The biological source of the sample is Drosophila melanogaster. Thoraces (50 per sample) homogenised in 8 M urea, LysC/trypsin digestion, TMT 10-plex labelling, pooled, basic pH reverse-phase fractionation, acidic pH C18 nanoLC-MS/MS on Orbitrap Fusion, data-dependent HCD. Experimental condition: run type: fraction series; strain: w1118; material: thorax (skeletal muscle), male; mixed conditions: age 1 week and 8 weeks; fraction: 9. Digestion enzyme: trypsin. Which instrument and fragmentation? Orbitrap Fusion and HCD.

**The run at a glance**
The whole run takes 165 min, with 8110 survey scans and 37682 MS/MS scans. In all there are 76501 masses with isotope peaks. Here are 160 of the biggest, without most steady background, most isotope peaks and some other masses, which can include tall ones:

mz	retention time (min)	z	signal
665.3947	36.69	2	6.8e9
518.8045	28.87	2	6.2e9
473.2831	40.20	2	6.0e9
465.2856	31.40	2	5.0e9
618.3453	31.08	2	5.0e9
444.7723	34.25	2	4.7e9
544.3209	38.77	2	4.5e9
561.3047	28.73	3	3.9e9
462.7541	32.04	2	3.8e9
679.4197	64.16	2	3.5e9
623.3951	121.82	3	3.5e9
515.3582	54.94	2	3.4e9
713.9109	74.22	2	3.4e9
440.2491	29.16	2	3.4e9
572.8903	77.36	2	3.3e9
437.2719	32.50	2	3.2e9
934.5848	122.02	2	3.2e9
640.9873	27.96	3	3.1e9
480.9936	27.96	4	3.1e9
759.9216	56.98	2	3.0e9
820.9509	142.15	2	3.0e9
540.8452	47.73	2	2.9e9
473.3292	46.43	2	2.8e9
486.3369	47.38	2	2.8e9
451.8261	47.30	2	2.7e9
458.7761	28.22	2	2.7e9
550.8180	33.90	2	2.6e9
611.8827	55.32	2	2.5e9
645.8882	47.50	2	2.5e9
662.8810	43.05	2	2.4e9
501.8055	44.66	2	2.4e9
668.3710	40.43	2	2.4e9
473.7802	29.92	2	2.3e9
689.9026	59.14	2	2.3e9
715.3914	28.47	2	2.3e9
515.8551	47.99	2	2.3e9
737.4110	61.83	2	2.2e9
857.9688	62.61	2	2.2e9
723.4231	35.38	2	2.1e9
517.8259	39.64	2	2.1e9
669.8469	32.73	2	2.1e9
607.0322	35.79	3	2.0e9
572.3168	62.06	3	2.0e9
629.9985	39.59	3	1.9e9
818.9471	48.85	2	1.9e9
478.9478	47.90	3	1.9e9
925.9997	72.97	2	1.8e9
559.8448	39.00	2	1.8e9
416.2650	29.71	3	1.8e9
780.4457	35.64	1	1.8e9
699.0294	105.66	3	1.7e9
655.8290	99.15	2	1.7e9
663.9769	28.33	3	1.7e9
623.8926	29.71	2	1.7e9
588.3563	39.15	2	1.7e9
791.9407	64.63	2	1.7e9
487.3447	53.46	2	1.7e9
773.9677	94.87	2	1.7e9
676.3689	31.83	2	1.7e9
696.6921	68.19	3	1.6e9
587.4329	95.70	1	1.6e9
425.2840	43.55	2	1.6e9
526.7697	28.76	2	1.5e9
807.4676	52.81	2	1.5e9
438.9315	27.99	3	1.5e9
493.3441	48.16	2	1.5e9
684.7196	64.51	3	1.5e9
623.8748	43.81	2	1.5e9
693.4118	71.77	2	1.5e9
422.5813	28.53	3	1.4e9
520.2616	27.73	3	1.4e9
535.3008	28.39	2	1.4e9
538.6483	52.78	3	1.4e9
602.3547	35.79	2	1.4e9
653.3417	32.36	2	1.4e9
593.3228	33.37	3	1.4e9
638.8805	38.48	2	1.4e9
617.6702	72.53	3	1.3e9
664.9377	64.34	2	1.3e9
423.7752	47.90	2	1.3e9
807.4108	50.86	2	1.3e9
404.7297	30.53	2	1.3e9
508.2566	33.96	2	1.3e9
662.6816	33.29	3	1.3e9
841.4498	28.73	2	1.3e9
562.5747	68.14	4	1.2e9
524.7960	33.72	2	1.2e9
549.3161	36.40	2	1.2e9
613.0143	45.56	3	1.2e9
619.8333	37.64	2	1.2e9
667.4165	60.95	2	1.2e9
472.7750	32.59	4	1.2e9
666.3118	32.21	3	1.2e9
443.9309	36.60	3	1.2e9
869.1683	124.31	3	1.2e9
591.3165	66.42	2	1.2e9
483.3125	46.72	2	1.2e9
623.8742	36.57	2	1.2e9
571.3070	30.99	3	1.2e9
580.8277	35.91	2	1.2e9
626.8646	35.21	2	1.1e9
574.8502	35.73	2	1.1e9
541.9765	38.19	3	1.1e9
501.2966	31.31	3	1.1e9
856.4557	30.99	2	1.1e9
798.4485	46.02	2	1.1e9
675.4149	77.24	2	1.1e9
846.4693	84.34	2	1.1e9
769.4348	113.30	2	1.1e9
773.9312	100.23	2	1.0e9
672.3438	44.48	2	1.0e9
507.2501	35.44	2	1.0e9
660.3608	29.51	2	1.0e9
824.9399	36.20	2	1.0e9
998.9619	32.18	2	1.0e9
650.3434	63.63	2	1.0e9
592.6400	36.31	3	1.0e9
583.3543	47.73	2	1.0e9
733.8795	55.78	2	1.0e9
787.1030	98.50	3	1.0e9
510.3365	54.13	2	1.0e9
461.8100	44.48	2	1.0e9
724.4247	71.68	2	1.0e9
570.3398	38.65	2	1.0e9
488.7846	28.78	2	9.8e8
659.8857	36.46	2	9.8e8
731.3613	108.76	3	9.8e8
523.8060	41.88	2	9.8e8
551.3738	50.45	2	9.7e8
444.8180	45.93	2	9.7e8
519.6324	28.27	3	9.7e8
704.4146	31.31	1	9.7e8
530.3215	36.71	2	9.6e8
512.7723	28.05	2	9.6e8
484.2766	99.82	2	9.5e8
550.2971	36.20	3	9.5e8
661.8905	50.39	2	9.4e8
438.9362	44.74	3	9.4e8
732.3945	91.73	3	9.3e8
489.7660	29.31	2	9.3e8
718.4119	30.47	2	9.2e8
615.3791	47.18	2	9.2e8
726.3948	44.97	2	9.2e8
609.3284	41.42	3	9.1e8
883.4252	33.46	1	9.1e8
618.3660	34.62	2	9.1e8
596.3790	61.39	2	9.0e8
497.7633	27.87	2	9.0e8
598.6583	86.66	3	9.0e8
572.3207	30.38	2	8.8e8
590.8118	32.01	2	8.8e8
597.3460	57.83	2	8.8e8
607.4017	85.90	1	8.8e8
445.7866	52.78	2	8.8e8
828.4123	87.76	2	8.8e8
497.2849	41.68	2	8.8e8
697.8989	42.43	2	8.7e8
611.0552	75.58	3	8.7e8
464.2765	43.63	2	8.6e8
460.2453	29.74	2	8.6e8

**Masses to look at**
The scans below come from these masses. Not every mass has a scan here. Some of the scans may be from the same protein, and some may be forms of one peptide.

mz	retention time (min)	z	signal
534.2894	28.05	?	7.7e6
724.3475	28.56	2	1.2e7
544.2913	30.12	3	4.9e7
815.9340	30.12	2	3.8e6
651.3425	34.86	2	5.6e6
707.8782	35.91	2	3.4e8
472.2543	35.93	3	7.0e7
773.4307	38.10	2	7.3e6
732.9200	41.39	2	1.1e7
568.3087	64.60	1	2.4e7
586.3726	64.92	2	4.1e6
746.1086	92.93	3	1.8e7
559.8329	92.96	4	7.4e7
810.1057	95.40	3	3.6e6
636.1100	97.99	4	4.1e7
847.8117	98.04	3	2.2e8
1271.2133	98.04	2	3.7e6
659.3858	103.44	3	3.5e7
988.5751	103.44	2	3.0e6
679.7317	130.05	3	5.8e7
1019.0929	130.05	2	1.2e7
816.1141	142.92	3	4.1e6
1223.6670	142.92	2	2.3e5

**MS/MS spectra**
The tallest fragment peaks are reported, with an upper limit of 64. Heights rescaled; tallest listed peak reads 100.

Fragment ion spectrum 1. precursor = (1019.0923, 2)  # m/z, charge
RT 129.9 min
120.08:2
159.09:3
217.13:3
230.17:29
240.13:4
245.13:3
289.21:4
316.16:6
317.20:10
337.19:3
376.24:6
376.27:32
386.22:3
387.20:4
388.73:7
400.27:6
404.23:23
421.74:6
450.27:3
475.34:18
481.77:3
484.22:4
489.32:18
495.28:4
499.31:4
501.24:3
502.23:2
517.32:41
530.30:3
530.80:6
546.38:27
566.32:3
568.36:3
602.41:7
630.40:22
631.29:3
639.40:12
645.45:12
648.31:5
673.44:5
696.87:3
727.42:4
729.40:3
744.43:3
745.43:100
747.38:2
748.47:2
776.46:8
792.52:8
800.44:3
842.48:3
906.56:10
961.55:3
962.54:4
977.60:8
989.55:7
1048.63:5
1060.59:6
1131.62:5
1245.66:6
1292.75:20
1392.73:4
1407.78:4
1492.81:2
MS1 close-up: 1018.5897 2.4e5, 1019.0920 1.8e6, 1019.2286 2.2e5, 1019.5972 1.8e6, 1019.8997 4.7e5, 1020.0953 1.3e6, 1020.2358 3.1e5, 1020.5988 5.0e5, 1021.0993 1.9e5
Candidate: (+229.16)-SSLIDPFAANFVAVK(+229.16) (confidence 99%)
Protein: Multiple inositol polyphosphate phosphatase 1 (Mipp1, Q9VV72)
Assigned peaks: 376.27 [y1], 475.34 [y2], 546.38 [y3], 645.45 [y4], 792.52 [y5], 906.56 [y6], 977.60 [y7], 1048.63 [y8], 1292.75 [y10], 1407.78 [y11], 317.20 [b1], 404.23 [b2], 517.32 [b3], 630.40 [b4], 745.43 [b5], 842.48 [b6], 989.55 [b7], 1060.59 [b8], 1131.62 [b9], 1245.66 [b10], 1392.73 [b11], 386.22 [b2-18], 499.31 [b3-18], 727.42 [b5-18], 289.21 [a1], 376.24 [a2], 489.32 [a3], 602.41 [a4], 961.55 [a7], 217.13 [internal PF-28], 245.13 [internal PF], 316.16 [internal PFA], 387.20 [internal PFAA], 501.24 [internal PFAAN], 648.31 [internal PFAANF], 120.08 [imm(F)], 230.17 [cleaved tag]

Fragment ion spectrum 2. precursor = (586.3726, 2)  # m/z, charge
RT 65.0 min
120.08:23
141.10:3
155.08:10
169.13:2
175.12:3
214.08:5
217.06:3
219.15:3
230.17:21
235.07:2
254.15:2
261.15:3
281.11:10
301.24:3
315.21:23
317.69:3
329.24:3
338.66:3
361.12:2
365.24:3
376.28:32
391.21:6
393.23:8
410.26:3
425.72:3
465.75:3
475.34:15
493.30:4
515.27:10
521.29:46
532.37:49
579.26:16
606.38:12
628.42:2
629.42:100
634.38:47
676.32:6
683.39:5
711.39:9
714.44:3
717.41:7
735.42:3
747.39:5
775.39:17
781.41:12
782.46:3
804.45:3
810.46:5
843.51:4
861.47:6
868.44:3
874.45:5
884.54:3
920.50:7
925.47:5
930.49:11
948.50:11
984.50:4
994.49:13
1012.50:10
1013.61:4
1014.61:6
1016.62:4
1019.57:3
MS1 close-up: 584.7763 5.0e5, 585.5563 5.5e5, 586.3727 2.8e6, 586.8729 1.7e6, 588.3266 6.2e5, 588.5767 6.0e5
Candidate: (+229.16)-VLSQGLGLR (confidence 90%)
Protein: Beta hydroxy acid dehydrogenase 2 (Had2, Q5U1B0)
Assigned peaks: 175.12 [y1], 843.51 [y8], 329.24 [b1], 714.44 [b5], 884.54 [b7], 301.24 [a1], 230.17 [cleaved tag]

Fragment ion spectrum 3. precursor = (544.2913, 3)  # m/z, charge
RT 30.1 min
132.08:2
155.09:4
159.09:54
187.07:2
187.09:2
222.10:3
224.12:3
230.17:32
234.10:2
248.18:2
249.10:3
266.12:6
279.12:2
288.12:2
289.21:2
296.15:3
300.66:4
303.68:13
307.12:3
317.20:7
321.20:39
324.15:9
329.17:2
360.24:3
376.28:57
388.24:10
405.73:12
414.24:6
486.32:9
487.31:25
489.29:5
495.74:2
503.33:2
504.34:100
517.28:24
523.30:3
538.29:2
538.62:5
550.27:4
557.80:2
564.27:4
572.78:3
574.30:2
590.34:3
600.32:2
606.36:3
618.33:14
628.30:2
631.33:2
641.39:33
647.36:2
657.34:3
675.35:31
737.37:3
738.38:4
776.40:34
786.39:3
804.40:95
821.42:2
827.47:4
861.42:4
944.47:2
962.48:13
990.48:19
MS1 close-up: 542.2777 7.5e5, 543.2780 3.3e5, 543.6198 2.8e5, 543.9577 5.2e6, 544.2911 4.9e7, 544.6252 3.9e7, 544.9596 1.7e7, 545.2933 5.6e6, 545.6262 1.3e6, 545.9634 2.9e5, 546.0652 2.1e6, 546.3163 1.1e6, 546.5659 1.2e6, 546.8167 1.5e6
Candidate: (+229.16)-SAETGEWHQK(+229.16) (confidence 99%)
Protein: LD21067p (PAPLA1, Q9VLS7)
Assigned peaks: 376.28 [y1], 504.34 [y2], 641.39 [y3], 321.20 [y3^2], 827.47 [y4], 414.24 [y4^2], 557.80 [y7^2], 317.20 [b1], 388.24 [b2], 517.28 [b3], 618.33 [b4], 675.35 [b5], 804.40 [b6], 990.48 [b7], 564.27 [b8^2], 628.30 [b9^2], 486.32 [y2-18], 487.31 [y2-17], 405.73 [y4-17^2], 600.32 [b4-18], 657.34 [b5-18], 786.39 [b6-18], 289.21 [a1], 360.24 [a2], 489.29 [a3], 590.34 [a4], 647.36 [a5], 776.40 [a6], 962.48 [a7], 538.29 [p-18^3], 538.62 [p-17^3], 187.07 [internal GE], 266.12 [internal HQ], 288.12 [internal ETG], 296.15 [internal WH-28], 324.15 [internal WH], 159.09 [imm(W)], 230.17 [cleaved tag]

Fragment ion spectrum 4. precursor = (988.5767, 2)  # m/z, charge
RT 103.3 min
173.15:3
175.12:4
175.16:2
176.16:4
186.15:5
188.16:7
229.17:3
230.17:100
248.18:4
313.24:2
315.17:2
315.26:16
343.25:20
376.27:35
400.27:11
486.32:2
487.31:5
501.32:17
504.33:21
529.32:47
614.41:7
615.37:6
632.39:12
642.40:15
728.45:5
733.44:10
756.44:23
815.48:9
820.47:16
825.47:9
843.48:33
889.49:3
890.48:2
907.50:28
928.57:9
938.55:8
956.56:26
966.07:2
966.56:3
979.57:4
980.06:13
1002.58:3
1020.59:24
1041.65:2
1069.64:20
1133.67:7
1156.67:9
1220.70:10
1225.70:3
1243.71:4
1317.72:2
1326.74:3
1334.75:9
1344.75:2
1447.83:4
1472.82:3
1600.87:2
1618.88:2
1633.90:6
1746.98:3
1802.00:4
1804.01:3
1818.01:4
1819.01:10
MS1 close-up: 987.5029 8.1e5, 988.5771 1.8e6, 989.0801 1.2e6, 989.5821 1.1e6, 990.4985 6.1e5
Candidate: (+229.16)-LGELNSILSSTQQK(+229.16) (confidence 99%)
Protein: RH43586p (CG32544, Q4V5C5)
Assigned peaks: 376.27 [y1], 504.33 [y2], 632.39 [y3], 733.44 [y4], 820.47 [y5], 907.50 [y6], 1020.59 [y7], 1133.67 [y8], 1220.70 [y9], 1334.75 [y10], 1447.83 [y11], 1633.90 [y13], 343.25 [b1], 400.27 [b2], 529.32 [b3], 642.40 [b4], 756.44 [b5], 843.48 [b6], 956.56 [b7], 1069.64 [b8], 1156.67 [b9], 1243.71 [b10], 1344.75 [b11], 1472.82 [b12], 1600.87 [b13], 486.32 [y2-18], 487.31 [y2-17], 615.37 [y3-17], 889.49 [y6-18], 890.48 [y6-17], 1002.58 [y7-18], 1317.72 [y10-17], 825.47 [b6-18], 938.55 [b7-18], 1225.70 [b10-18], 1326.74 [b11-18], 315.26 [a1], 501.32 [a3], 614.41 [a4], 728.45 [a5], 815.48 [a6], 928.57 [a7], 1041.65 [a8], 979.57 [p-18^2], 980.06 [p-17^2], 315.17 [internal LNS], 230.17 [cleaved tag]

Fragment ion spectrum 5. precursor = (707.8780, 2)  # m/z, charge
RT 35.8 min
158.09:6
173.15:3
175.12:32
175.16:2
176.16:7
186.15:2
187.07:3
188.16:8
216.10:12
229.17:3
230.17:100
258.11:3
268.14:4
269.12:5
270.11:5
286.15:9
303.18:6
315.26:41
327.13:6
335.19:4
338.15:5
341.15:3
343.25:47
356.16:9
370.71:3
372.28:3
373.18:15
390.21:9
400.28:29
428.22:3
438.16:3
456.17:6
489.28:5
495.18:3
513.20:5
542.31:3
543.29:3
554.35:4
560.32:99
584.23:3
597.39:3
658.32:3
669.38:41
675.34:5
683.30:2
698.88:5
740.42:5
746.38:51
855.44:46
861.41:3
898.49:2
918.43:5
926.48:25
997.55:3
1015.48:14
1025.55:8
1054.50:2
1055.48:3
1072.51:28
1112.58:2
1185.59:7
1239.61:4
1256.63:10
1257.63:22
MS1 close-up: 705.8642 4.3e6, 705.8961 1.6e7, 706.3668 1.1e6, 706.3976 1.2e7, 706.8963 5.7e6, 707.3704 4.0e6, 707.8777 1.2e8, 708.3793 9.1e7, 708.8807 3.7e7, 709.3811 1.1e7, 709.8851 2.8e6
Candidate: (+229.16)-LGPGDADAVSQR (confidence 99%)
Protein: Serpin, putative (Spn43Ab, Q9U5W8)
Assigned peaks: 175.12 [y1], 303.18 [y2], 390.21 [y3], 489.28 [y4], 560.32 [y5], 675.34 [y6], 746.38 [y7], 861.41 [y8], 918.43 [y9], 1015.48 [y10], 1072.51 [y11], 343.25 [b1], 400.28 [b2], 554.35 [b4], 669.38 [b5], 740.42 [b6], 855.44 [b7], 926.48 [b8], 1025.55 [b9], 1112.58 [b10], 158.09 [y1-17], 286.15 [y2-17], 373.18 [y3-17], 542.31 [y5-18], 543.29 [y5-17], 658.32 [y6-17], 1054.50 [y11-18], 1055.48 [y11-17], 315.26 [a1], 372.28 [a2], 898.49 [a8], 997.55 [a9], 698.88 [p-18^2], 187.07 [internal DA], 216.10 [internal SQ], 258.11 [internal ADA], 270.11 [internal PGD], 327.13 [internal GPGD], 341.15 [internal PGDA], 456.17 [internal PGDAD], 230.17 [cleaved tag]

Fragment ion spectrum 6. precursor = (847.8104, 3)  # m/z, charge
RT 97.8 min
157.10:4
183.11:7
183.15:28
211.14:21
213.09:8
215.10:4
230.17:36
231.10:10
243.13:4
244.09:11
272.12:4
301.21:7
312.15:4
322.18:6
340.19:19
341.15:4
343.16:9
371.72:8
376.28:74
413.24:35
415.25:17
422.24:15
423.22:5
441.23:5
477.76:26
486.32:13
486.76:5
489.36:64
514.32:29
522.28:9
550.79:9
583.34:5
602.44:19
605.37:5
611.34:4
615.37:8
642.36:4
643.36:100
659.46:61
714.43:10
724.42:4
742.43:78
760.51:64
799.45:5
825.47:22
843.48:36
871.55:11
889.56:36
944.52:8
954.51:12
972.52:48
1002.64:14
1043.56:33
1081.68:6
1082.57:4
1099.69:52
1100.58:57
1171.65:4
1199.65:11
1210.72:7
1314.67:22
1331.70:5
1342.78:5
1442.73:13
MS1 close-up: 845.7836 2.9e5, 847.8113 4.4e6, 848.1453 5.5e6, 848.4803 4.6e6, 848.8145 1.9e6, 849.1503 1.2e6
Candidate: (+229.16)-ANVEVTEAGVDQPLETGLLK(+229.16) (confidence 99%)
Protein: Serpin, putative (Spn43Ab, Q9U5W8)
Assigned peaks: 376.28 [y1], 489.36 [y2], 602.44 [y3], 659.46 [y4], 760.51 [y5], 889.56 [y6], 1002.64 [y7], 1099.69 [y8], 1342.78 [y10], 301.21 [b1], 415.25 [b2], 514.32 [b3], 643.36 [b4], 742.43 [b5], 843.48 [b6], 972.52 [b7], 1043.56 [b8], 1100.58 [b9], 1199.65 [b10], 1314.67 [b11], 1442.73 [b12], 871.55 [y6-18], 1081.68 [y8-18], 1210.72 [y9-17], 605.37 [y9-18^2], 724.42 [b5-18], 825.47 [b6-18], 954.51 [b7-18], 1082.57 [b9-18], 486.32 [a3], 615.37 [a4], 714.43 [a5], 944.52 [a7], 1171.65 [a10], 157.10 [internal GV], 183.15 [internal PL-28], 211.14 [internal PL], 213.09 [internal TE-18], 215.10 [internal VD], 231.10 [internal TE], 243.13 [internal LE], 244.09 [internal DQ], 272.12 [internal GVD], 340.19 [internal PLE], 341.15 [internal DQP], 343.16 [internal NVE], 441.23 [internal PLET], 611.34 [internal PLETGL], 230.17 [cleaved tag]

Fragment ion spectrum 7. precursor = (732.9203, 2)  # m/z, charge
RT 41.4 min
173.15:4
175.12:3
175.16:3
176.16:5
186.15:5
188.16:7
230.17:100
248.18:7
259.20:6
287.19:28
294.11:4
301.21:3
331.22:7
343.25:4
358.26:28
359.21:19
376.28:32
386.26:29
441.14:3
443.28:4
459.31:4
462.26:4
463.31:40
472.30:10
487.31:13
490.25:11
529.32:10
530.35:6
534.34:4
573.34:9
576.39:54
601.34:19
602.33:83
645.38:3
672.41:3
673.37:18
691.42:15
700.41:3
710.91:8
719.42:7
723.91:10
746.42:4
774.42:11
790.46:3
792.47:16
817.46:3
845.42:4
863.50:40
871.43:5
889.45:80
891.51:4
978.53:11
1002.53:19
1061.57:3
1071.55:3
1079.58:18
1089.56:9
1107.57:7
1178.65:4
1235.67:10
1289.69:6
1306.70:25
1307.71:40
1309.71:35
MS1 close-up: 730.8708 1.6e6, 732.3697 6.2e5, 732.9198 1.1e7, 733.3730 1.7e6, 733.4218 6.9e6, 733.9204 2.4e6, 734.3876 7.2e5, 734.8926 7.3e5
Candidate: (+229.16)-GVTDATDISK(+229.16) (confidence 99%)
Protein: Nucleoporin seh1 (Nup44A, Q7K2X8)
Assigned peaks: 376.28 [y1], 463.31 [y2], 576.39 [y3], 691.42 [y4], 792.47 [y5], 863.50 [y6], 978.53 [y7], 1079.58 [y8], 1178.65 [y9], 287.19 [b1], 386.26 [b2], 487.31 [b3], 602.33 [b4], 673.37 [b5], 774.42 [b6], 889.45 [b7], 1002.53 [b8], 1089.56 [b9], 1061.57 [y8-18], 871.43 [b7-18], 1071.55 [b9-18], 259.20 [a1], 358.26 [a2], 459.31 [a3], 645.38 [a5], 746.42 [a6], 723.91 [p-18^2], 230.17 [cleaved tag]

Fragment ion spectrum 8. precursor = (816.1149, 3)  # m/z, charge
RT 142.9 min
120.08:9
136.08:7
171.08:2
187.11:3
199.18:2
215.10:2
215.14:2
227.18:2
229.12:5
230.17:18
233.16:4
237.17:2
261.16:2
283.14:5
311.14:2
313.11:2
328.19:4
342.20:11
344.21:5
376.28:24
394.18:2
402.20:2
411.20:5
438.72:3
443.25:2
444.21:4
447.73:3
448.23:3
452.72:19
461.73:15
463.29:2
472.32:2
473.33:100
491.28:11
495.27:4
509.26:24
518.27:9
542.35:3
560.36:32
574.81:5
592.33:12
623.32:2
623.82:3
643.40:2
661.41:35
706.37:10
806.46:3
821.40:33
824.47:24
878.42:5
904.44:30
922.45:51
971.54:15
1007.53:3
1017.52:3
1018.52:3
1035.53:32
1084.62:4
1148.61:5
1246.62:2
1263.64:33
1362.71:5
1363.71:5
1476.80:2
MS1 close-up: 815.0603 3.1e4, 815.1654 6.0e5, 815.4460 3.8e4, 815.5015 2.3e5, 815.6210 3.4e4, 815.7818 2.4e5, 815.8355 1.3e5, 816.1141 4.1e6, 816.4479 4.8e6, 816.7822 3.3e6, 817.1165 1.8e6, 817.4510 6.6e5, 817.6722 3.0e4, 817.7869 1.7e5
Candidate: (+229.16)-NFTNDTLLDVLFYTSPK(+229.16) (confidence 99%)
Protein: LD21067p (PAPLA1, Q9VLS7)
Assigned peaks: 376.28 [y1], 473.33 [y2], 237.17 [y2^2], 560.36 [y3], 661.41 [y4], 824.47 [y5], 971.54 [y6], 1084.62 [y7], 344.21 [b1], 491.28 [b2], 592.33 [b3], 706.37 [b4], 821.40 [b5], 922.45 [b6], 1035.53 [b7], 1148.61 [b8], 1263.64 [b9], 1362.71 [b10], 542.35 [y3-18], 643.40 [y4-18], 806.46 [y5-18], 904.44 [b6-18], 1017.52 [b7-18], 1246.62 [b9-17], 463.29 [a2], 1007.53 [a7], 187.11 [internal DV-28], 199.18 [internal LL-28], 215.10 [internal DV], 215.14 [internal TL], 227.18 [internal LL], 229.12 [internal LD], 233.16 [internal LF-28], 261.16 [internal LF], 283.14 [internal FY-28], 311.14 [internal FY], 328.19 [internal LDV], 342.20 [internal LLD], 443.25 [internal DTLL], 444.21 [internal NDTL], 120.08 [imm(F)], 136.08 [imm(Y)], 230.17 [cleaved tag], 1018.52 [b7-18 iso1], 1363.71 [b10 iso1]

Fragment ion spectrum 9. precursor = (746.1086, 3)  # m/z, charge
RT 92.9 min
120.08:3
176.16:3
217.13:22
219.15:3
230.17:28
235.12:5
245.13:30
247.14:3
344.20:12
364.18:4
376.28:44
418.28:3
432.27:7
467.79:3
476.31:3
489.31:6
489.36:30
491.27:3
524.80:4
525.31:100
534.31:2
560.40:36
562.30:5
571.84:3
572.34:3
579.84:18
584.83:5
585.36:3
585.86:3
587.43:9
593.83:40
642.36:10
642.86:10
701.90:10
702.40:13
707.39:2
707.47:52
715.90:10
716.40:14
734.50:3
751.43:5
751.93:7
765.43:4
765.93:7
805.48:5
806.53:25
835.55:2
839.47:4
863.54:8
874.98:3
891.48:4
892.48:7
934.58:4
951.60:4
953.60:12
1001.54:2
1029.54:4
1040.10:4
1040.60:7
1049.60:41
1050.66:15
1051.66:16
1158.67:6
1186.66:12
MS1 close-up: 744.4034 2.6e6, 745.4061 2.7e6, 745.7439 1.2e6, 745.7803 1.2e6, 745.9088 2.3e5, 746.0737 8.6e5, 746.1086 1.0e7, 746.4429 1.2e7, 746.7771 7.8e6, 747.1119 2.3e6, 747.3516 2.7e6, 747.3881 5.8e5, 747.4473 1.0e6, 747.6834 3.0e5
Candidate: (+229.16)-K(+229.16)FEADHPFVFAIK(+229.16) (confidence 99%)
Protein: Serpin, putative (Spn43Ab, Q9U5W8)
Assigned peaks: 376.28 [y1], 489.36 [y2], 560.40 [y3], 707.47 [y4], 806.53 [y5], 953.60 [y6], 1050.66 [y7], 587.43 [b1], 734.50 [b2], 863.54 [b3], 432.27 [b3^2], 934.58 [b4], 467.79 [b4^2], 1049.60 [b5], 525.31 [b5^2], 1186.66 [b6], 593.83 [b6^2], 642.36 [b7^2], 715.90 [b8^2], 765.43 [b9^2], 642.86 [y9-18^2], 584.83 [b6-18^2], 835.55 [a3], 1158.67 [a6], 217.13 [internal PF-28], 219.15 [internal FV-28], 235.12 [internal HP], 245.13 [internal PF], 247.14 [internal FV], 344.20 [internal PFV], 491.27 [internal PFVF], 562.30 [internal PFVFA], 120.08 [imm(F)], 230.17 [cleaved tag], 716.40 [b8^2 iso1], 765.93 [b9^2 iso1], 1051.66 [y7 iso1]

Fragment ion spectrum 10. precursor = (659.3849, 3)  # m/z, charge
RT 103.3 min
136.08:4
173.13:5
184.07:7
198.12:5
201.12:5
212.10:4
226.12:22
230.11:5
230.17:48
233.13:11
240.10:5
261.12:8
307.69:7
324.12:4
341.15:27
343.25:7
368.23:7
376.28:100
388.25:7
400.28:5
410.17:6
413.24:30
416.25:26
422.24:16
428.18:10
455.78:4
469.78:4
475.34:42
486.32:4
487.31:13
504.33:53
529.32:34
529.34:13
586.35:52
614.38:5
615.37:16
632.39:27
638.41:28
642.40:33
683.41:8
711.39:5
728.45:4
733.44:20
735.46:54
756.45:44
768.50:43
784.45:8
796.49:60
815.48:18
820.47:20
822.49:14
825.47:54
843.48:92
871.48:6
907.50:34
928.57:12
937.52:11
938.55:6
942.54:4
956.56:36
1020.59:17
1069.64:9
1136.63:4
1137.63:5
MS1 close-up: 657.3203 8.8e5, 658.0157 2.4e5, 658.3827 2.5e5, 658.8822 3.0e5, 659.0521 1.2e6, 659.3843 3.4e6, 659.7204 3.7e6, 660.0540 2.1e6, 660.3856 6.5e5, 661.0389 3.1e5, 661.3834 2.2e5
Same neutral mass as scan 4, at another charge and at about the same time. Shared peaks include scan 4's b8, y1, y2, y3, y4, y5, y6 and y7.
Candidate: (+229.16)-LGELNSILSSTQQK(+229.16) (confidence 99%)
Protein: RH43586p (CG32544, Q4V5C5)
Assigned peaks: 376.28 [y1], 504.33 [y2], 632.39 [y3], 733.44 [y4], 820.47 [y5], 907.50 [y6], 1020.59 [y7], 343.25 [b1], 400.28 [b2], 529.32 [b3], 642.40 [b4], 756.45 [b5], 843.48 [b6], 956.56 [b7], 1069.64 [b8], 486.32 [y2-18], 487.31 [y2-17], 614.38 [y3-18], 615.37 [y3-17], 825.47 [b6-18], 938.55 [b7-18], 728.45 [a5], 815.48 [a6], 928.57 [a7], 173.13 [internal SI-28], 201.12 [internal SI], 212.10 [internal TQ-18], 230.11 [internal TQ], 230.17 [cleaved tag]

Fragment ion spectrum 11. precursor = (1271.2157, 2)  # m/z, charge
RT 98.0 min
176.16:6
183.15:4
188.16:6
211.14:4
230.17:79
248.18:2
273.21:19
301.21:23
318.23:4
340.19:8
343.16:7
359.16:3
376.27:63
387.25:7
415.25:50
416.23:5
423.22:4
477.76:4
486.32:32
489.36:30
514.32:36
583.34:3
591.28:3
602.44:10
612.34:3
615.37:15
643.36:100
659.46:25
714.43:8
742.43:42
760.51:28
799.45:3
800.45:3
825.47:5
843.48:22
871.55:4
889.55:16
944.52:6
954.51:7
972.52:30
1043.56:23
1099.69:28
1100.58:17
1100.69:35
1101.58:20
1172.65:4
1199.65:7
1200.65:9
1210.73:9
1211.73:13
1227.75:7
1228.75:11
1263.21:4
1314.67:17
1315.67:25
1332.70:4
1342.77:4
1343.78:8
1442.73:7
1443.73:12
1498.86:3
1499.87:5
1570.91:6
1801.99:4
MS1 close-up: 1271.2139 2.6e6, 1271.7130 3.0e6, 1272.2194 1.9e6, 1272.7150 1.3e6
The same neutral mass as scan 6, in a different charge state and at about the same time. Recurring here: that scan's y1, y2, y3, y4, y5, y6, y8 and y10.
Candidate: (+229.16)-ANVEVTEAGVDQPLETGLLK(+229.16) (confidence 99%)
Protein: Serpin, putative (Spn43Ab, Q9U5W8)
Assigned peaks: 376.27 [y1], 489.36 [y2], 602.44 [y3], 659.46 [y4], 760.51 [y5], 889.55 [y6], 1099.69 [y8], 1227.75 [y9], 1342.77 [y10], 1498.86 [y12], 301.21 [b1], 415.25 [b2], 514.32 [b3], 643.36 [b4], 742.43 [b5], 843.48 [b6], 972.52 [b7], 1043.56 [b8], 1100.58 [b9], 1199.65 [b10], 1314.67 [b11], 1442.73 [b12], 871.55 [y6-18], 1210.73 [y9-17], 825.47 [b6-18], 954.51 [b7-18], 273.21 [a1], 387.25 [a2], 486.32 [a3], 615.37 [a4], 714.43 [a5], 944.52 [a7], 183.15 [internal PL-28], 211.14 [internal PL], 340.19 [internal PLE], 343.16 [internal NVE], 359.16 [internal TEAG], 230.17 [cleaved tag], 1100.69 [y8 iso1], 1101.58 [b9 iso1], 1200.65 [b10 iso1], 1211.73 [y9-17 iso1], 1315.67 [b11 iso1], 1443.73 [b12 iso1], 1499.87 [y12 iso1]

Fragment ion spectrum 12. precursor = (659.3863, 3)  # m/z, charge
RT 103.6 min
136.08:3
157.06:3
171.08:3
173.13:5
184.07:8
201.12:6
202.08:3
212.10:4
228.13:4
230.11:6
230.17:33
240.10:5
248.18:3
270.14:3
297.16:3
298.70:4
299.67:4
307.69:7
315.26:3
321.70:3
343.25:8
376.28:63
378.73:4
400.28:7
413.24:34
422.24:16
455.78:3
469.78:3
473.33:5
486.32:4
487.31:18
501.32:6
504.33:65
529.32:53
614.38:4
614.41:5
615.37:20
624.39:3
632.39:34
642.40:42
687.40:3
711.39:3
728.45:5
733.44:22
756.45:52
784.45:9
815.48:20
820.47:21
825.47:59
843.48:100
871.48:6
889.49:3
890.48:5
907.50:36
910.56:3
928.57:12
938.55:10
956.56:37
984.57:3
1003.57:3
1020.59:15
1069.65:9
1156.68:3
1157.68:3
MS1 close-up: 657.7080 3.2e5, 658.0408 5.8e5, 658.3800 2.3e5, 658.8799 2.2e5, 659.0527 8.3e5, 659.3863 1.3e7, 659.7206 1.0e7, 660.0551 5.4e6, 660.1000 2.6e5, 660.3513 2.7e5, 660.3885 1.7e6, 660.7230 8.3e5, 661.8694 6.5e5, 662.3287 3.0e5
The same neutral mass as scan 4, at another charge and at about the same time. The peaks in common include scan 4's b9, y1, y2, y3, y4, y5, y6 and y7.
Candidate: (+229.16)-LGELNSILSSTQQK(+229.16) (confidence 99%)
Protein: RH43586p (CG32544, Q4V5C5)
Assigned peaks: 376.28 [y1], 504.33 [y2], 632.39 [y3], 733.44 [y4], 820.47 [y5], 907.50 [y6], 1020.59 [y7], 343.25 [b1], 400.28 [b2], 529.32 [b3], 642.40 [b4], 756.45 [b5], 843.48 [b6], 956.56 [b7], 1069.65 [b8], 1156.68 [b9], 486.32 [y2-18], 487.31 [y2-17], 614.38 [y3-18], 615.37 [y3-17], 889.49 [y6-18], 890.48 [y6-17], 1003.57 [y7-17], 624.39 [b4-18], 825.47 [b6-18], 938.55 [b7-18], 315.26 [a1], 501.32 [a3], 614.41 [a4], 728.45 [a5], 815.48 [a6], 928.57 [a7], 173.13 [internal SI-28], 184.07 [internal NS-18], 201.12 [internal SI], 202.08 [internal NS], 212.10 [internal TQ-18], 228.13 [internal LN], 230.11 [internal TQ], 230.17 [cleaved tag], 1157.68 [b9 iso1]

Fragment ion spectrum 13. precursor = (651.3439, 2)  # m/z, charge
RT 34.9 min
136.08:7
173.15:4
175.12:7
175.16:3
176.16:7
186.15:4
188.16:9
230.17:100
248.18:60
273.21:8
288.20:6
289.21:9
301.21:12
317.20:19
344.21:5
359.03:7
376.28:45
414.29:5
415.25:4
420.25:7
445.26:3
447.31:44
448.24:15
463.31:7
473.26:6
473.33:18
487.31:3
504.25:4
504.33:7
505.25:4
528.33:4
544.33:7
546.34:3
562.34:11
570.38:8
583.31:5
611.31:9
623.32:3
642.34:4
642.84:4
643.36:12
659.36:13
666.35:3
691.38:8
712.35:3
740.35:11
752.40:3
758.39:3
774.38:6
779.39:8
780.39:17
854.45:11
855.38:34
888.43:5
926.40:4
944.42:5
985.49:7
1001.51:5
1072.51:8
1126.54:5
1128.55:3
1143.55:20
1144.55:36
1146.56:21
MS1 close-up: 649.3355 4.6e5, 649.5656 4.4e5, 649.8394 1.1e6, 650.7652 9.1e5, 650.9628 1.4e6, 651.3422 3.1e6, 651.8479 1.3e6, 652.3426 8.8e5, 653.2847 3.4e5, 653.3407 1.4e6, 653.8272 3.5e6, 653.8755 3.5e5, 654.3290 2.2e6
Candidate: (+229.16)-SMYEDAK(+229.16) (confidence 99%)
Protein: Protein Malvolio (Mvl, P49283)
Assigned peaks: 376.28 [y1], 447.31 [y2], 562.34 [y3], 691.38 [y4], 854.45 [y5], 985.49 [y6], 317.20 [b1], 448.24 [b2], 611.31 [b3], 740.35 [b4], 855.38 [b5], 544.33 [y3-18], 289.21 [a1], 420.25 [a2], 583.31 [a3], 712.35 [a4], 642.34 [p-18^2], 136.08 [imm(Y)], 230.17 [cleaved tag], 642.84 [p-18^2 iso1]

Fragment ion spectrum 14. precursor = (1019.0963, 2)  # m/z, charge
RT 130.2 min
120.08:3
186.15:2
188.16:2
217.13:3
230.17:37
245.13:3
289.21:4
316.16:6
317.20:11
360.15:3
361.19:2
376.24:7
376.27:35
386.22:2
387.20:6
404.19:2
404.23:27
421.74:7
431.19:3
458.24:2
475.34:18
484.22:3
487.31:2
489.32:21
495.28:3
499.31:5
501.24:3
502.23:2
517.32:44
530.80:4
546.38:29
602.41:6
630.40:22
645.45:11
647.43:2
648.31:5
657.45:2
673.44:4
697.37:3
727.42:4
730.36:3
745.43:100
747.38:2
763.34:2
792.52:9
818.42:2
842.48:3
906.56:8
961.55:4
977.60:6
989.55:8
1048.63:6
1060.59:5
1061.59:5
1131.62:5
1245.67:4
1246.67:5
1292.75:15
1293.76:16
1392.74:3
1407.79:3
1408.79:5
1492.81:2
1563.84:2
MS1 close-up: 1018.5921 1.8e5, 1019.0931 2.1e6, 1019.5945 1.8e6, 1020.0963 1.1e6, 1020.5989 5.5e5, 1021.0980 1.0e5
The same precursor as scan 1 and at about the same time. Shared peaks include that scan's y3, y4, y5, y6, y7, y8, y10 and y11.
Candidate: (+229.16)-SSLIDPFAANFVAVK(+229.16) (confidence 99%)
Protein: Multiple inositol polyphosphate phosphatase 1 (Mipp1, Q9VV72)
Assigned peaks: 376.27 [y1], 475.34 [y2], 546.38 [y3], 645.45 [y4], 792.52 [y5], 906.56 [y6], 977.60 [y7], 1048.63 [y8], 1292.75 [y10], 1407.79 [y11], 317.20 [b1], 404.23 [b2], 517.32 [b3], 630.40 [b4], 745.43 [b5], 842.48 [b6], 989.55 [b7], 1060.59 [b8], 1131.62 [b9], 1245.67 [b10], 1392.74 [b11], 386.22 [b2-18], 499.31 [b3-18], 727.42 [b5-18], 289.21 [a1], 376.24 [a2], 489.32 [a3], 602.41 [a4], 961.55 [a7], 217.13 [internal PF-28], 245.13 [internal PF], 316.16 [internal PFA], 360.15 [internal DPF], 361.19 [internal NFV], 387.20 [internal PFAA], 404.19 [internal FAAN], 431.19 [internal DPFA], 501.24 [internal PFAAN], 648.31 [internal PFAANF], 120.08 [imm(F)], 230.17 [cleaved tag], 1061.59 [b8 iso1], 1293.76 [y10 iso1], 1408.79 [y11 iso1]

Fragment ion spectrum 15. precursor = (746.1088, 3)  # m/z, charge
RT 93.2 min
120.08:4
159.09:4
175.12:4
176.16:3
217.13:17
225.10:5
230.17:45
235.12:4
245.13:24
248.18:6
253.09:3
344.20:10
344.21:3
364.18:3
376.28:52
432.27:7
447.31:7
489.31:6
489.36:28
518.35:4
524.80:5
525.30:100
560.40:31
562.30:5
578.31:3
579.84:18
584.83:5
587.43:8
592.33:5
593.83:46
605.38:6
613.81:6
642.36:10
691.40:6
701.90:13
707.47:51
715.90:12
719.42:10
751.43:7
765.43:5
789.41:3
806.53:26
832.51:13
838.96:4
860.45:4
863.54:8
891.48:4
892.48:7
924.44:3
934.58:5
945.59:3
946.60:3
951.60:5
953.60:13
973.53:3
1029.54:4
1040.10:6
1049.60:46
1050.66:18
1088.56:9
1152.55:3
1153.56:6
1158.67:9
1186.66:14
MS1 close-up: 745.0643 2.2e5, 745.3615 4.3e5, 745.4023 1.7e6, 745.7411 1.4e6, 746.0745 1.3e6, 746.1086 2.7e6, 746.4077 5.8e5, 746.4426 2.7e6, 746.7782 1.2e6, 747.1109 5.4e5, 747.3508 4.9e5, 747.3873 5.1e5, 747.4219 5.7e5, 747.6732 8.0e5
The same precursor as scan 9 and at about the same time. Recurring here: that scan's b9^2, y1, y2, y3, y4, y5, y6 and y7.
Candidate: (+229.16)-K(+229.16)FEADHPFVFAIK(+229.16) (confidence 99%)
Protein: Serpin, putative (Spn43Ab, Q9U5W8)
Assigned peaks: 376.28 [y1], 489.36 [y2], 560.40 [y3], 707.47 [y4], 806.53 [y5], 953.60 [y6], 1050.66 [y7], 587.43 [b1], 863.54 [b3], 432.27 [b3^2], 934.58 [b4], 1049.60 [b5], 525.30 [b5^2], 1186.66 [b6], 593.83 [b6^2], 642.36 [b7^2], 715.90 [b8^2], 765.43 [b9^2], 838.96 [b10^2], 584.83 [b6-18^2], 1158.67 [a6], 217.13 [internal PF-28], 225.10 [internal DH-28], 235.12 [internal HP], 245.13 [internal PF], 253.09 [internal DH], 344.20 [internal PFV], 562.30 [internal PFVFA], 120.08 [imm(F)], 230.17 [cleaved tag]

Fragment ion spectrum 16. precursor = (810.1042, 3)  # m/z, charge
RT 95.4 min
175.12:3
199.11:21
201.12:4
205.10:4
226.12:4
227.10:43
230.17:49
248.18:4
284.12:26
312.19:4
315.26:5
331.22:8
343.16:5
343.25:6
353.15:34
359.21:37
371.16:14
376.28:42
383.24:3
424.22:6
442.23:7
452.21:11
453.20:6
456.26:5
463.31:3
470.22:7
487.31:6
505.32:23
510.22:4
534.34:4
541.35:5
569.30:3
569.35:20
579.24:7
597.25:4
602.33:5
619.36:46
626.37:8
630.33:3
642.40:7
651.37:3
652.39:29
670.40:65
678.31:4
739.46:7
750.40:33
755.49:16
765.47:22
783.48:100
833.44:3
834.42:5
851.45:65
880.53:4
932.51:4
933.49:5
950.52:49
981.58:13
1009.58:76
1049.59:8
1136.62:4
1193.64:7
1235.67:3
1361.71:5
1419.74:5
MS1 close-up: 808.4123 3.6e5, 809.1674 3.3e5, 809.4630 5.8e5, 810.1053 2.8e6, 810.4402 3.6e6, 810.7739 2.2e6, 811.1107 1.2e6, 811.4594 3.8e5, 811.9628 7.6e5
Candidate: (+229.16)-EPLTLPEPEGSVVTMNEK(+229.16) (confidence 99%)
Protein: Protein held out wings (how, O01367)
Assigned peaks: 376.28 [y1], 505.32 [y2], 619.36 [y3], 750.40 [y4], 851.45 [y5], 950.52 [y6], 1049.59 [y7], 1136.62 [y8], 1193.64 [y9], 1419.74 [y11], 359.21 [b1], 456.26 [b2], 569.35 [b3], 670.40 [b4], 783.48 [b5], 880.53 [b6], 1009.58 [b7], 1235.67 [b9], 487.31 [y2-18], 602.33 [y3-17], 833.44 [y5-18], 834.42 [y5-17], 932.51 [y6-18], 933.49 [y6-17], 652.39 [b4-18], 765.47 [b5-18], 1361.71 [b11-18], 331.22 [a1], 541.35 [a3], 642.40 [a4], 755.49 [a5], 981.58 [a7], 199.11 [internal PE-28], 201.12 [internal VT], 227.10 [internal PE], 284.12 [internal PEG], 312.19 [internal PLT], 371.16 [internal PEGS], 453.20 [internal PEPE], 470.22 [internal PEGSV], 510.22 [internal PEPEG], 569.30 [internal PEGSVV], 597.25 [internal PEPEGS], 651.37 [internal PLTLPE], 230.17 [cleaved tag]

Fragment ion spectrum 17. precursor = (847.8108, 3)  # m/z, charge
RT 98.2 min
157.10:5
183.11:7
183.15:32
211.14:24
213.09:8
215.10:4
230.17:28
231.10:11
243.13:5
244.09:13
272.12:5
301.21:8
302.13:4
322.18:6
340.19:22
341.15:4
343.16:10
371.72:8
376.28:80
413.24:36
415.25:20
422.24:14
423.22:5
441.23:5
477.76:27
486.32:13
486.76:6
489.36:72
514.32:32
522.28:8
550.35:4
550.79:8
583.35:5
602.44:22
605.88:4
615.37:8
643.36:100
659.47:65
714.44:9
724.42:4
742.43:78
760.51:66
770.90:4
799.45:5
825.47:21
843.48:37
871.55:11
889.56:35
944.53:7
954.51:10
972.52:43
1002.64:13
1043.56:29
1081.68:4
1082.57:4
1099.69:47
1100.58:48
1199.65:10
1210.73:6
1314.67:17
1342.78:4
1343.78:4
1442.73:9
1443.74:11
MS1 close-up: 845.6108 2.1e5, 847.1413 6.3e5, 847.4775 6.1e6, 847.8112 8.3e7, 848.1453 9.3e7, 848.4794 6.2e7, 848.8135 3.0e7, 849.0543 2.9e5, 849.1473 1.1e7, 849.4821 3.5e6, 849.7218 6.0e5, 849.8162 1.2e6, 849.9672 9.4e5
Same precursor as scan 6 and at about the same time. Shared peaks include that scan's y2, y3, y4, y5, y6, y7, y8 and y10.
Candidate: (+229.16)-ANVEVTEAGVDQPLETGLLK(+229.16) (confidence 99%)
Protein: Serpin, putative (Spn43Ab, Q9U5W8)
Assigned peaks: 376.28 [y1], 489.36 [y2], 602.44 [y3], 659.47 [y4], 760.51 [y5], 889.56 [y6], 1002.64 [y7], 1099.69 [y8], 550.35 [y8^2], 1342.78 [y10], 301.21 [b1], 415.25 [b2], 514.32 [b3], 643.36 [b4], 742.43 [b5], 843.48 [b6], 972.52 [b7], 1043.56 [b8], 1100.58 [b9], 1199.65 [b10], 1314.67 [b11], 1442.73 [b12], 871.55 [y6-18], 1081.68 [y8-18], 1210.73 [y9-17], 724.42 [b5-18], 825.47 [b6-18], 954.51 [b7-18], 1082.57 [b9-18], 486.32 [a3], 615.37 [a4], 714.44 [a5], 944.53 [a7], 157.10 [internal GV], 183.15 [internal PL-28], 211.14 [internal PL], 213.09 [internal TE-18], 215.10 [internal VD], 231.10 [internal TE], 243.13 [internal LE], 244.09 [internal DQ], 272.12 [internal GVD], 302.13 [internal TEA], 340.19 [internal PLE], 341.15 [internal DQP], 343.16 [internal NVE], 441.23 [internal PLET], 230.17 [cleaved tag], 1343.78 [y10 iso1], 1443.74 [b12 iso1]

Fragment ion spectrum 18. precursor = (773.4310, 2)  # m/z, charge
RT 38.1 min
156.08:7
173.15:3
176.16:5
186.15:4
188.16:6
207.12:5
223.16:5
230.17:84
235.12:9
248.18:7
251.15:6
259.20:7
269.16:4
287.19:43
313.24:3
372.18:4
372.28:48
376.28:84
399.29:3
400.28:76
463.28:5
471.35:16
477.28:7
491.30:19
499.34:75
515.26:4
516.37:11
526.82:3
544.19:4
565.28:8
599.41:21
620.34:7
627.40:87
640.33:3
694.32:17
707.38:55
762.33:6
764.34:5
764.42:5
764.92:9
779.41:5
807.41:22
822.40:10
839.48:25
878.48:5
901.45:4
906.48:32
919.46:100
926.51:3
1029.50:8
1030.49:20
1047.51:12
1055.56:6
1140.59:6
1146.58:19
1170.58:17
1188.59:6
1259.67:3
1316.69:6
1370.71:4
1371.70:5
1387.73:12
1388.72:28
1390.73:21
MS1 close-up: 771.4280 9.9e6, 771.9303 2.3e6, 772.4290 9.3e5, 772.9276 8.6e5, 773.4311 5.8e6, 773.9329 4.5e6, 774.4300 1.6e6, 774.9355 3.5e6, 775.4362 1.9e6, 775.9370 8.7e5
Candidate: (+229.16)-GIVQPDSEDK(+229.16) (confidence 99%)
Protein: Exocyst complex component 4 (Sec8, Q9VNH6)
Assigned peaks: 376.28 [y1], 491.30 [y2], 620.34 [y3], 707.38 [y4], 822.40 [y5], 919.46 [y6], 1047.51 [y7], 1146.58 [y8], 1259.67 [y9], 287.19 [b1], 400.28 [b2], 499.34 [b3], 627.40 [b4], 839.48 [b6], 926.51 [b7], 1055.56 [b8], 1170.58 [b9], 901.45 [y6-18], 1029.50 [y7-18], 1030.49 [y7-17], 515.26 [y7-18^2], 565.28 [y8-17^2], 259.20 [a1], 372.28 [a2], 471.35 [a3], 599.41 [a4], 764.42 [p-18^2], 764.92 [p-17^2], 544.19 [internal PDSED], 230.17 [cleaved tag]

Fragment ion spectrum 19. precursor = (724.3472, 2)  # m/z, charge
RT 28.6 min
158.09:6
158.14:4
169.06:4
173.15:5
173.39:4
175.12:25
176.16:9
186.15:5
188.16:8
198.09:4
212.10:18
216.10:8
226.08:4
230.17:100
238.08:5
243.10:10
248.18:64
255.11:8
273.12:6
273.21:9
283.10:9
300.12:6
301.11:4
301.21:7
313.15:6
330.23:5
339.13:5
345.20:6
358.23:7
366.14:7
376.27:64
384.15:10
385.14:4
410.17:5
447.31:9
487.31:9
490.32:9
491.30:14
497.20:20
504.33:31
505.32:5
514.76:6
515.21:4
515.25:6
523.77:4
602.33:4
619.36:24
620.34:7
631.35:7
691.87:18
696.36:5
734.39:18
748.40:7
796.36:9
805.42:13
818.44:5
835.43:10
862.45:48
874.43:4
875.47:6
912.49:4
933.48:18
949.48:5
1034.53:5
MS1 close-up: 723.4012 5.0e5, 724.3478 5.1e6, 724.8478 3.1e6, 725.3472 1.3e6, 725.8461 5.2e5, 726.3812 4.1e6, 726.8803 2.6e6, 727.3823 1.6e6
Candidate: (+42.01)-AEGNTAGGEDQK(+229.16) (confidence 99%)
Protein: LD07294p (Tap42, Q9VJZ5)
Assigned peaks: 376.27 [y1], 504.33 [y2], 619.36 [y3], 748.40 [y4], 805.42 [y5], 862.45 [y6], 933.48 [y7], 1034.53 [y8], 243.10 [b2], 300.12 [b3], 515.21 [b5], 487.31 [y2-17], 602.33 [y3-17], 497.20 [b5-18], 255.11 [internal GNT-18], 273.12 [internal GNT], 283.10 [internal EGN-18], 301.11 [internal EGN], 230.17 [cleaved tag]

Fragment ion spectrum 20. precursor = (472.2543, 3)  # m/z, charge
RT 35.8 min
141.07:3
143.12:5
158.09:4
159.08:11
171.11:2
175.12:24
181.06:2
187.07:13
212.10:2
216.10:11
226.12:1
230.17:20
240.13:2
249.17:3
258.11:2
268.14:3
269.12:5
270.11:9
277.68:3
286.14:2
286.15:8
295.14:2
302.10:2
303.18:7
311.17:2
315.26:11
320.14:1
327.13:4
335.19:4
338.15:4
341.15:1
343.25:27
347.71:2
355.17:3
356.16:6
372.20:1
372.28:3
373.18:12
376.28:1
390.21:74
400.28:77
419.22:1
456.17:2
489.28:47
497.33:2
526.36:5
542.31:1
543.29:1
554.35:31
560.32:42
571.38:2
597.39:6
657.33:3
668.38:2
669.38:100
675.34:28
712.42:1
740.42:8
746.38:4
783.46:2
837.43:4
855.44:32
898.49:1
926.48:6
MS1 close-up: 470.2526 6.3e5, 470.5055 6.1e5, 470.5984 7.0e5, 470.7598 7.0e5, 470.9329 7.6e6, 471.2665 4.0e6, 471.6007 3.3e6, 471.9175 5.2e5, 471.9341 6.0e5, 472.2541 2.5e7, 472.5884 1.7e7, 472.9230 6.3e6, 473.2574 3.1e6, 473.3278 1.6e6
The same neutral mass as scan 5, in a different charge state and at about the same time. Shared peaks include scan 5's b8, y1, y2, y3, y4, y5, y6 and y7.
Candidate: (+229.16)-LGPGDADAVSQR (confidence 99%)
Protein: Serpin, putative (Spn43Ab, Q9U5W8)
Assigned peaks: 175.12 [y1], 303.18 [y2], 390.21 [y3], 489.28 [y4], 560.32 [y5], 675.34 [y6], 746.38 [y7], 343.25 [b1], 400.28 [b2], 497.33 [b3], 554.35 [b4], 669.38 [b5], 740.42 [b6], 855.44 [b7], 926.48 [b8], 158.09 [y1-17], 286.15 [y2-17], 372.20 [y3-18], 373.18 [y3-17], 542.31 [y5-18], 543.29 [y5-17], 657.33 [y6-18], 837.43 [b7-18], 315.26 [a1], 372.28 [a2], 526.36 [a4], 712.42 [a6], 898.49 [a8], 143.12 [internal AV-28], 159.08 [internal DA-28], 171.11 [internal AV], 187.07 [internal DA], 212.10 [internal GPG], 216.10 [internal SQ], 258.11 [internal ADA], 270.11 [internal PGD], 286.14 [internal DAV], 302.10 [internal DAD], 327.13 [internal GPGD], 341.15 [internal PGDA], 456.17 [internal PGDAD], 230.17 [cleaved tag]

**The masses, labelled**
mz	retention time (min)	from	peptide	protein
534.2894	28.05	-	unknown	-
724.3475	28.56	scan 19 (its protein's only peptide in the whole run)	(+42.01)-AEGNTAGGEDQK(+229.16)	Tap42 (rests on one peptide)
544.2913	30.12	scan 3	(+229.16)-SAETGEWHQK(+229.16)	PAPLA1
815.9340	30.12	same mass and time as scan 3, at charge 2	(+229.16)-SAETGEWHQK(+229.16)	PAPLA1
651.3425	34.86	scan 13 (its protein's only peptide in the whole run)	(+229.16)-SMYEDAK(+229.16)	Mvl (rests on one peptide)
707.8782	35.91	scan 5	(+229.16)-LGPGDADAVSQR	Spn43Ab
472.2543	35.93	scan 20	(+229.16)-LGPGDADAVSQR	Spn43Ab
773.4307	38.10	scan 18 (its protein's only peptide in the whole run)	(+229.16)-GIVQPDSEDK(+229.16)	Sec8 (rests on one peptide)
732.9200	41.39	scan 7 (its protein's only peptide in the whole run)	(+229.16)-GVTDATDISK(+229.16)	Nup44A (rests on one peptide)
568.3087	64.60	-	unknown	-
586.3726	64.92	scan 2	(+229.16)-VLSQGLGLR	Had2
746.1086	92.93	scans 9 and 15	(+229.16)-K(+229.16)FEADHPFVFAIK(+229.16)	Spn43Ab
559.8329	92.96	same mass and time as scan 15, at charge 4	(+229.16)-K(+229.16)FEADHPFVFAIK(+229.16)	Spn43Ab
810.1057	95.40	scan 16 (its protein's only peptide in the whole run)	(+229.16)-EPLTLPEPEGSVVTMNEK(+229.16)	how (rests on one peptide)
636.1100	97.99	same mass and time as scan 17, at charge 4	(+229.16)-ANVEVTEAGVDQPLETGLLK(+229.16)	Spn43Ab
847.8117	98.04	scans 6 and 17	(+229.16)-ANVEVTEAGVDQPLETGLLK(+229.16)	Spn43Ab
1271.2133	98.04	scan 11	(+229.16)-ANVEVTEAGVDQPLETGLLK(+229.16)	Spn43Ab
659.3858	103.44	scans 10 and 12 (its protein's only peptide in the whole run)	(+229.16)-LGELNSILSSTQQK(+229.16)	RH43586p (Q4V5C5) (rests on one peptide)
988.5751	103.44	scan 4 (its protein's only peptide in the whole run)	(+229.16)-LGELNSILSSTQQK(+229.16)	RH43586p (Q4V5C5) (rests on one peptide)
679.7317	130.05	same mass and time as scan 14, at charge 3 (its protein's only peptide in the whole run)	(+229.16)-SSLIDPFAANFVAVK(+229.16)	Mipp1 (rests on one peptide)
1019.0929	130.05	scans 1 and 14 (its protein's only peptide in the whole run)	(+229.16)-SSLIDPFAANFVAVK(+229.16)	Mipp1 (rests on one peptide)
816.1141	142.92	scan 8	(+229.16)-NFTNDTLLDVLFYTSPK(+229.16)	PAPLA1
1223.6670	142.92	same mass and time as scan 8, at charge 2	(+229.16)-NFTNDTLLDVLFYTSPK(+229.16)	PAPLA1

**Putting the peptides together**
- Scans 3 and 8: 2 peptides of LD21067p (PAPLA1, Q9VLS7). These scans cover residues 1476-1485 and 1631-1647 of its 2016 residues.
- Scans 5, 6, 9, 11, 15, 17 and 20: 3 peptides of Serpin, putative (Spn43Ab, Q9U5W8). These scans cover residues 81-92, 337-356 and 364-376 of its 393 residues.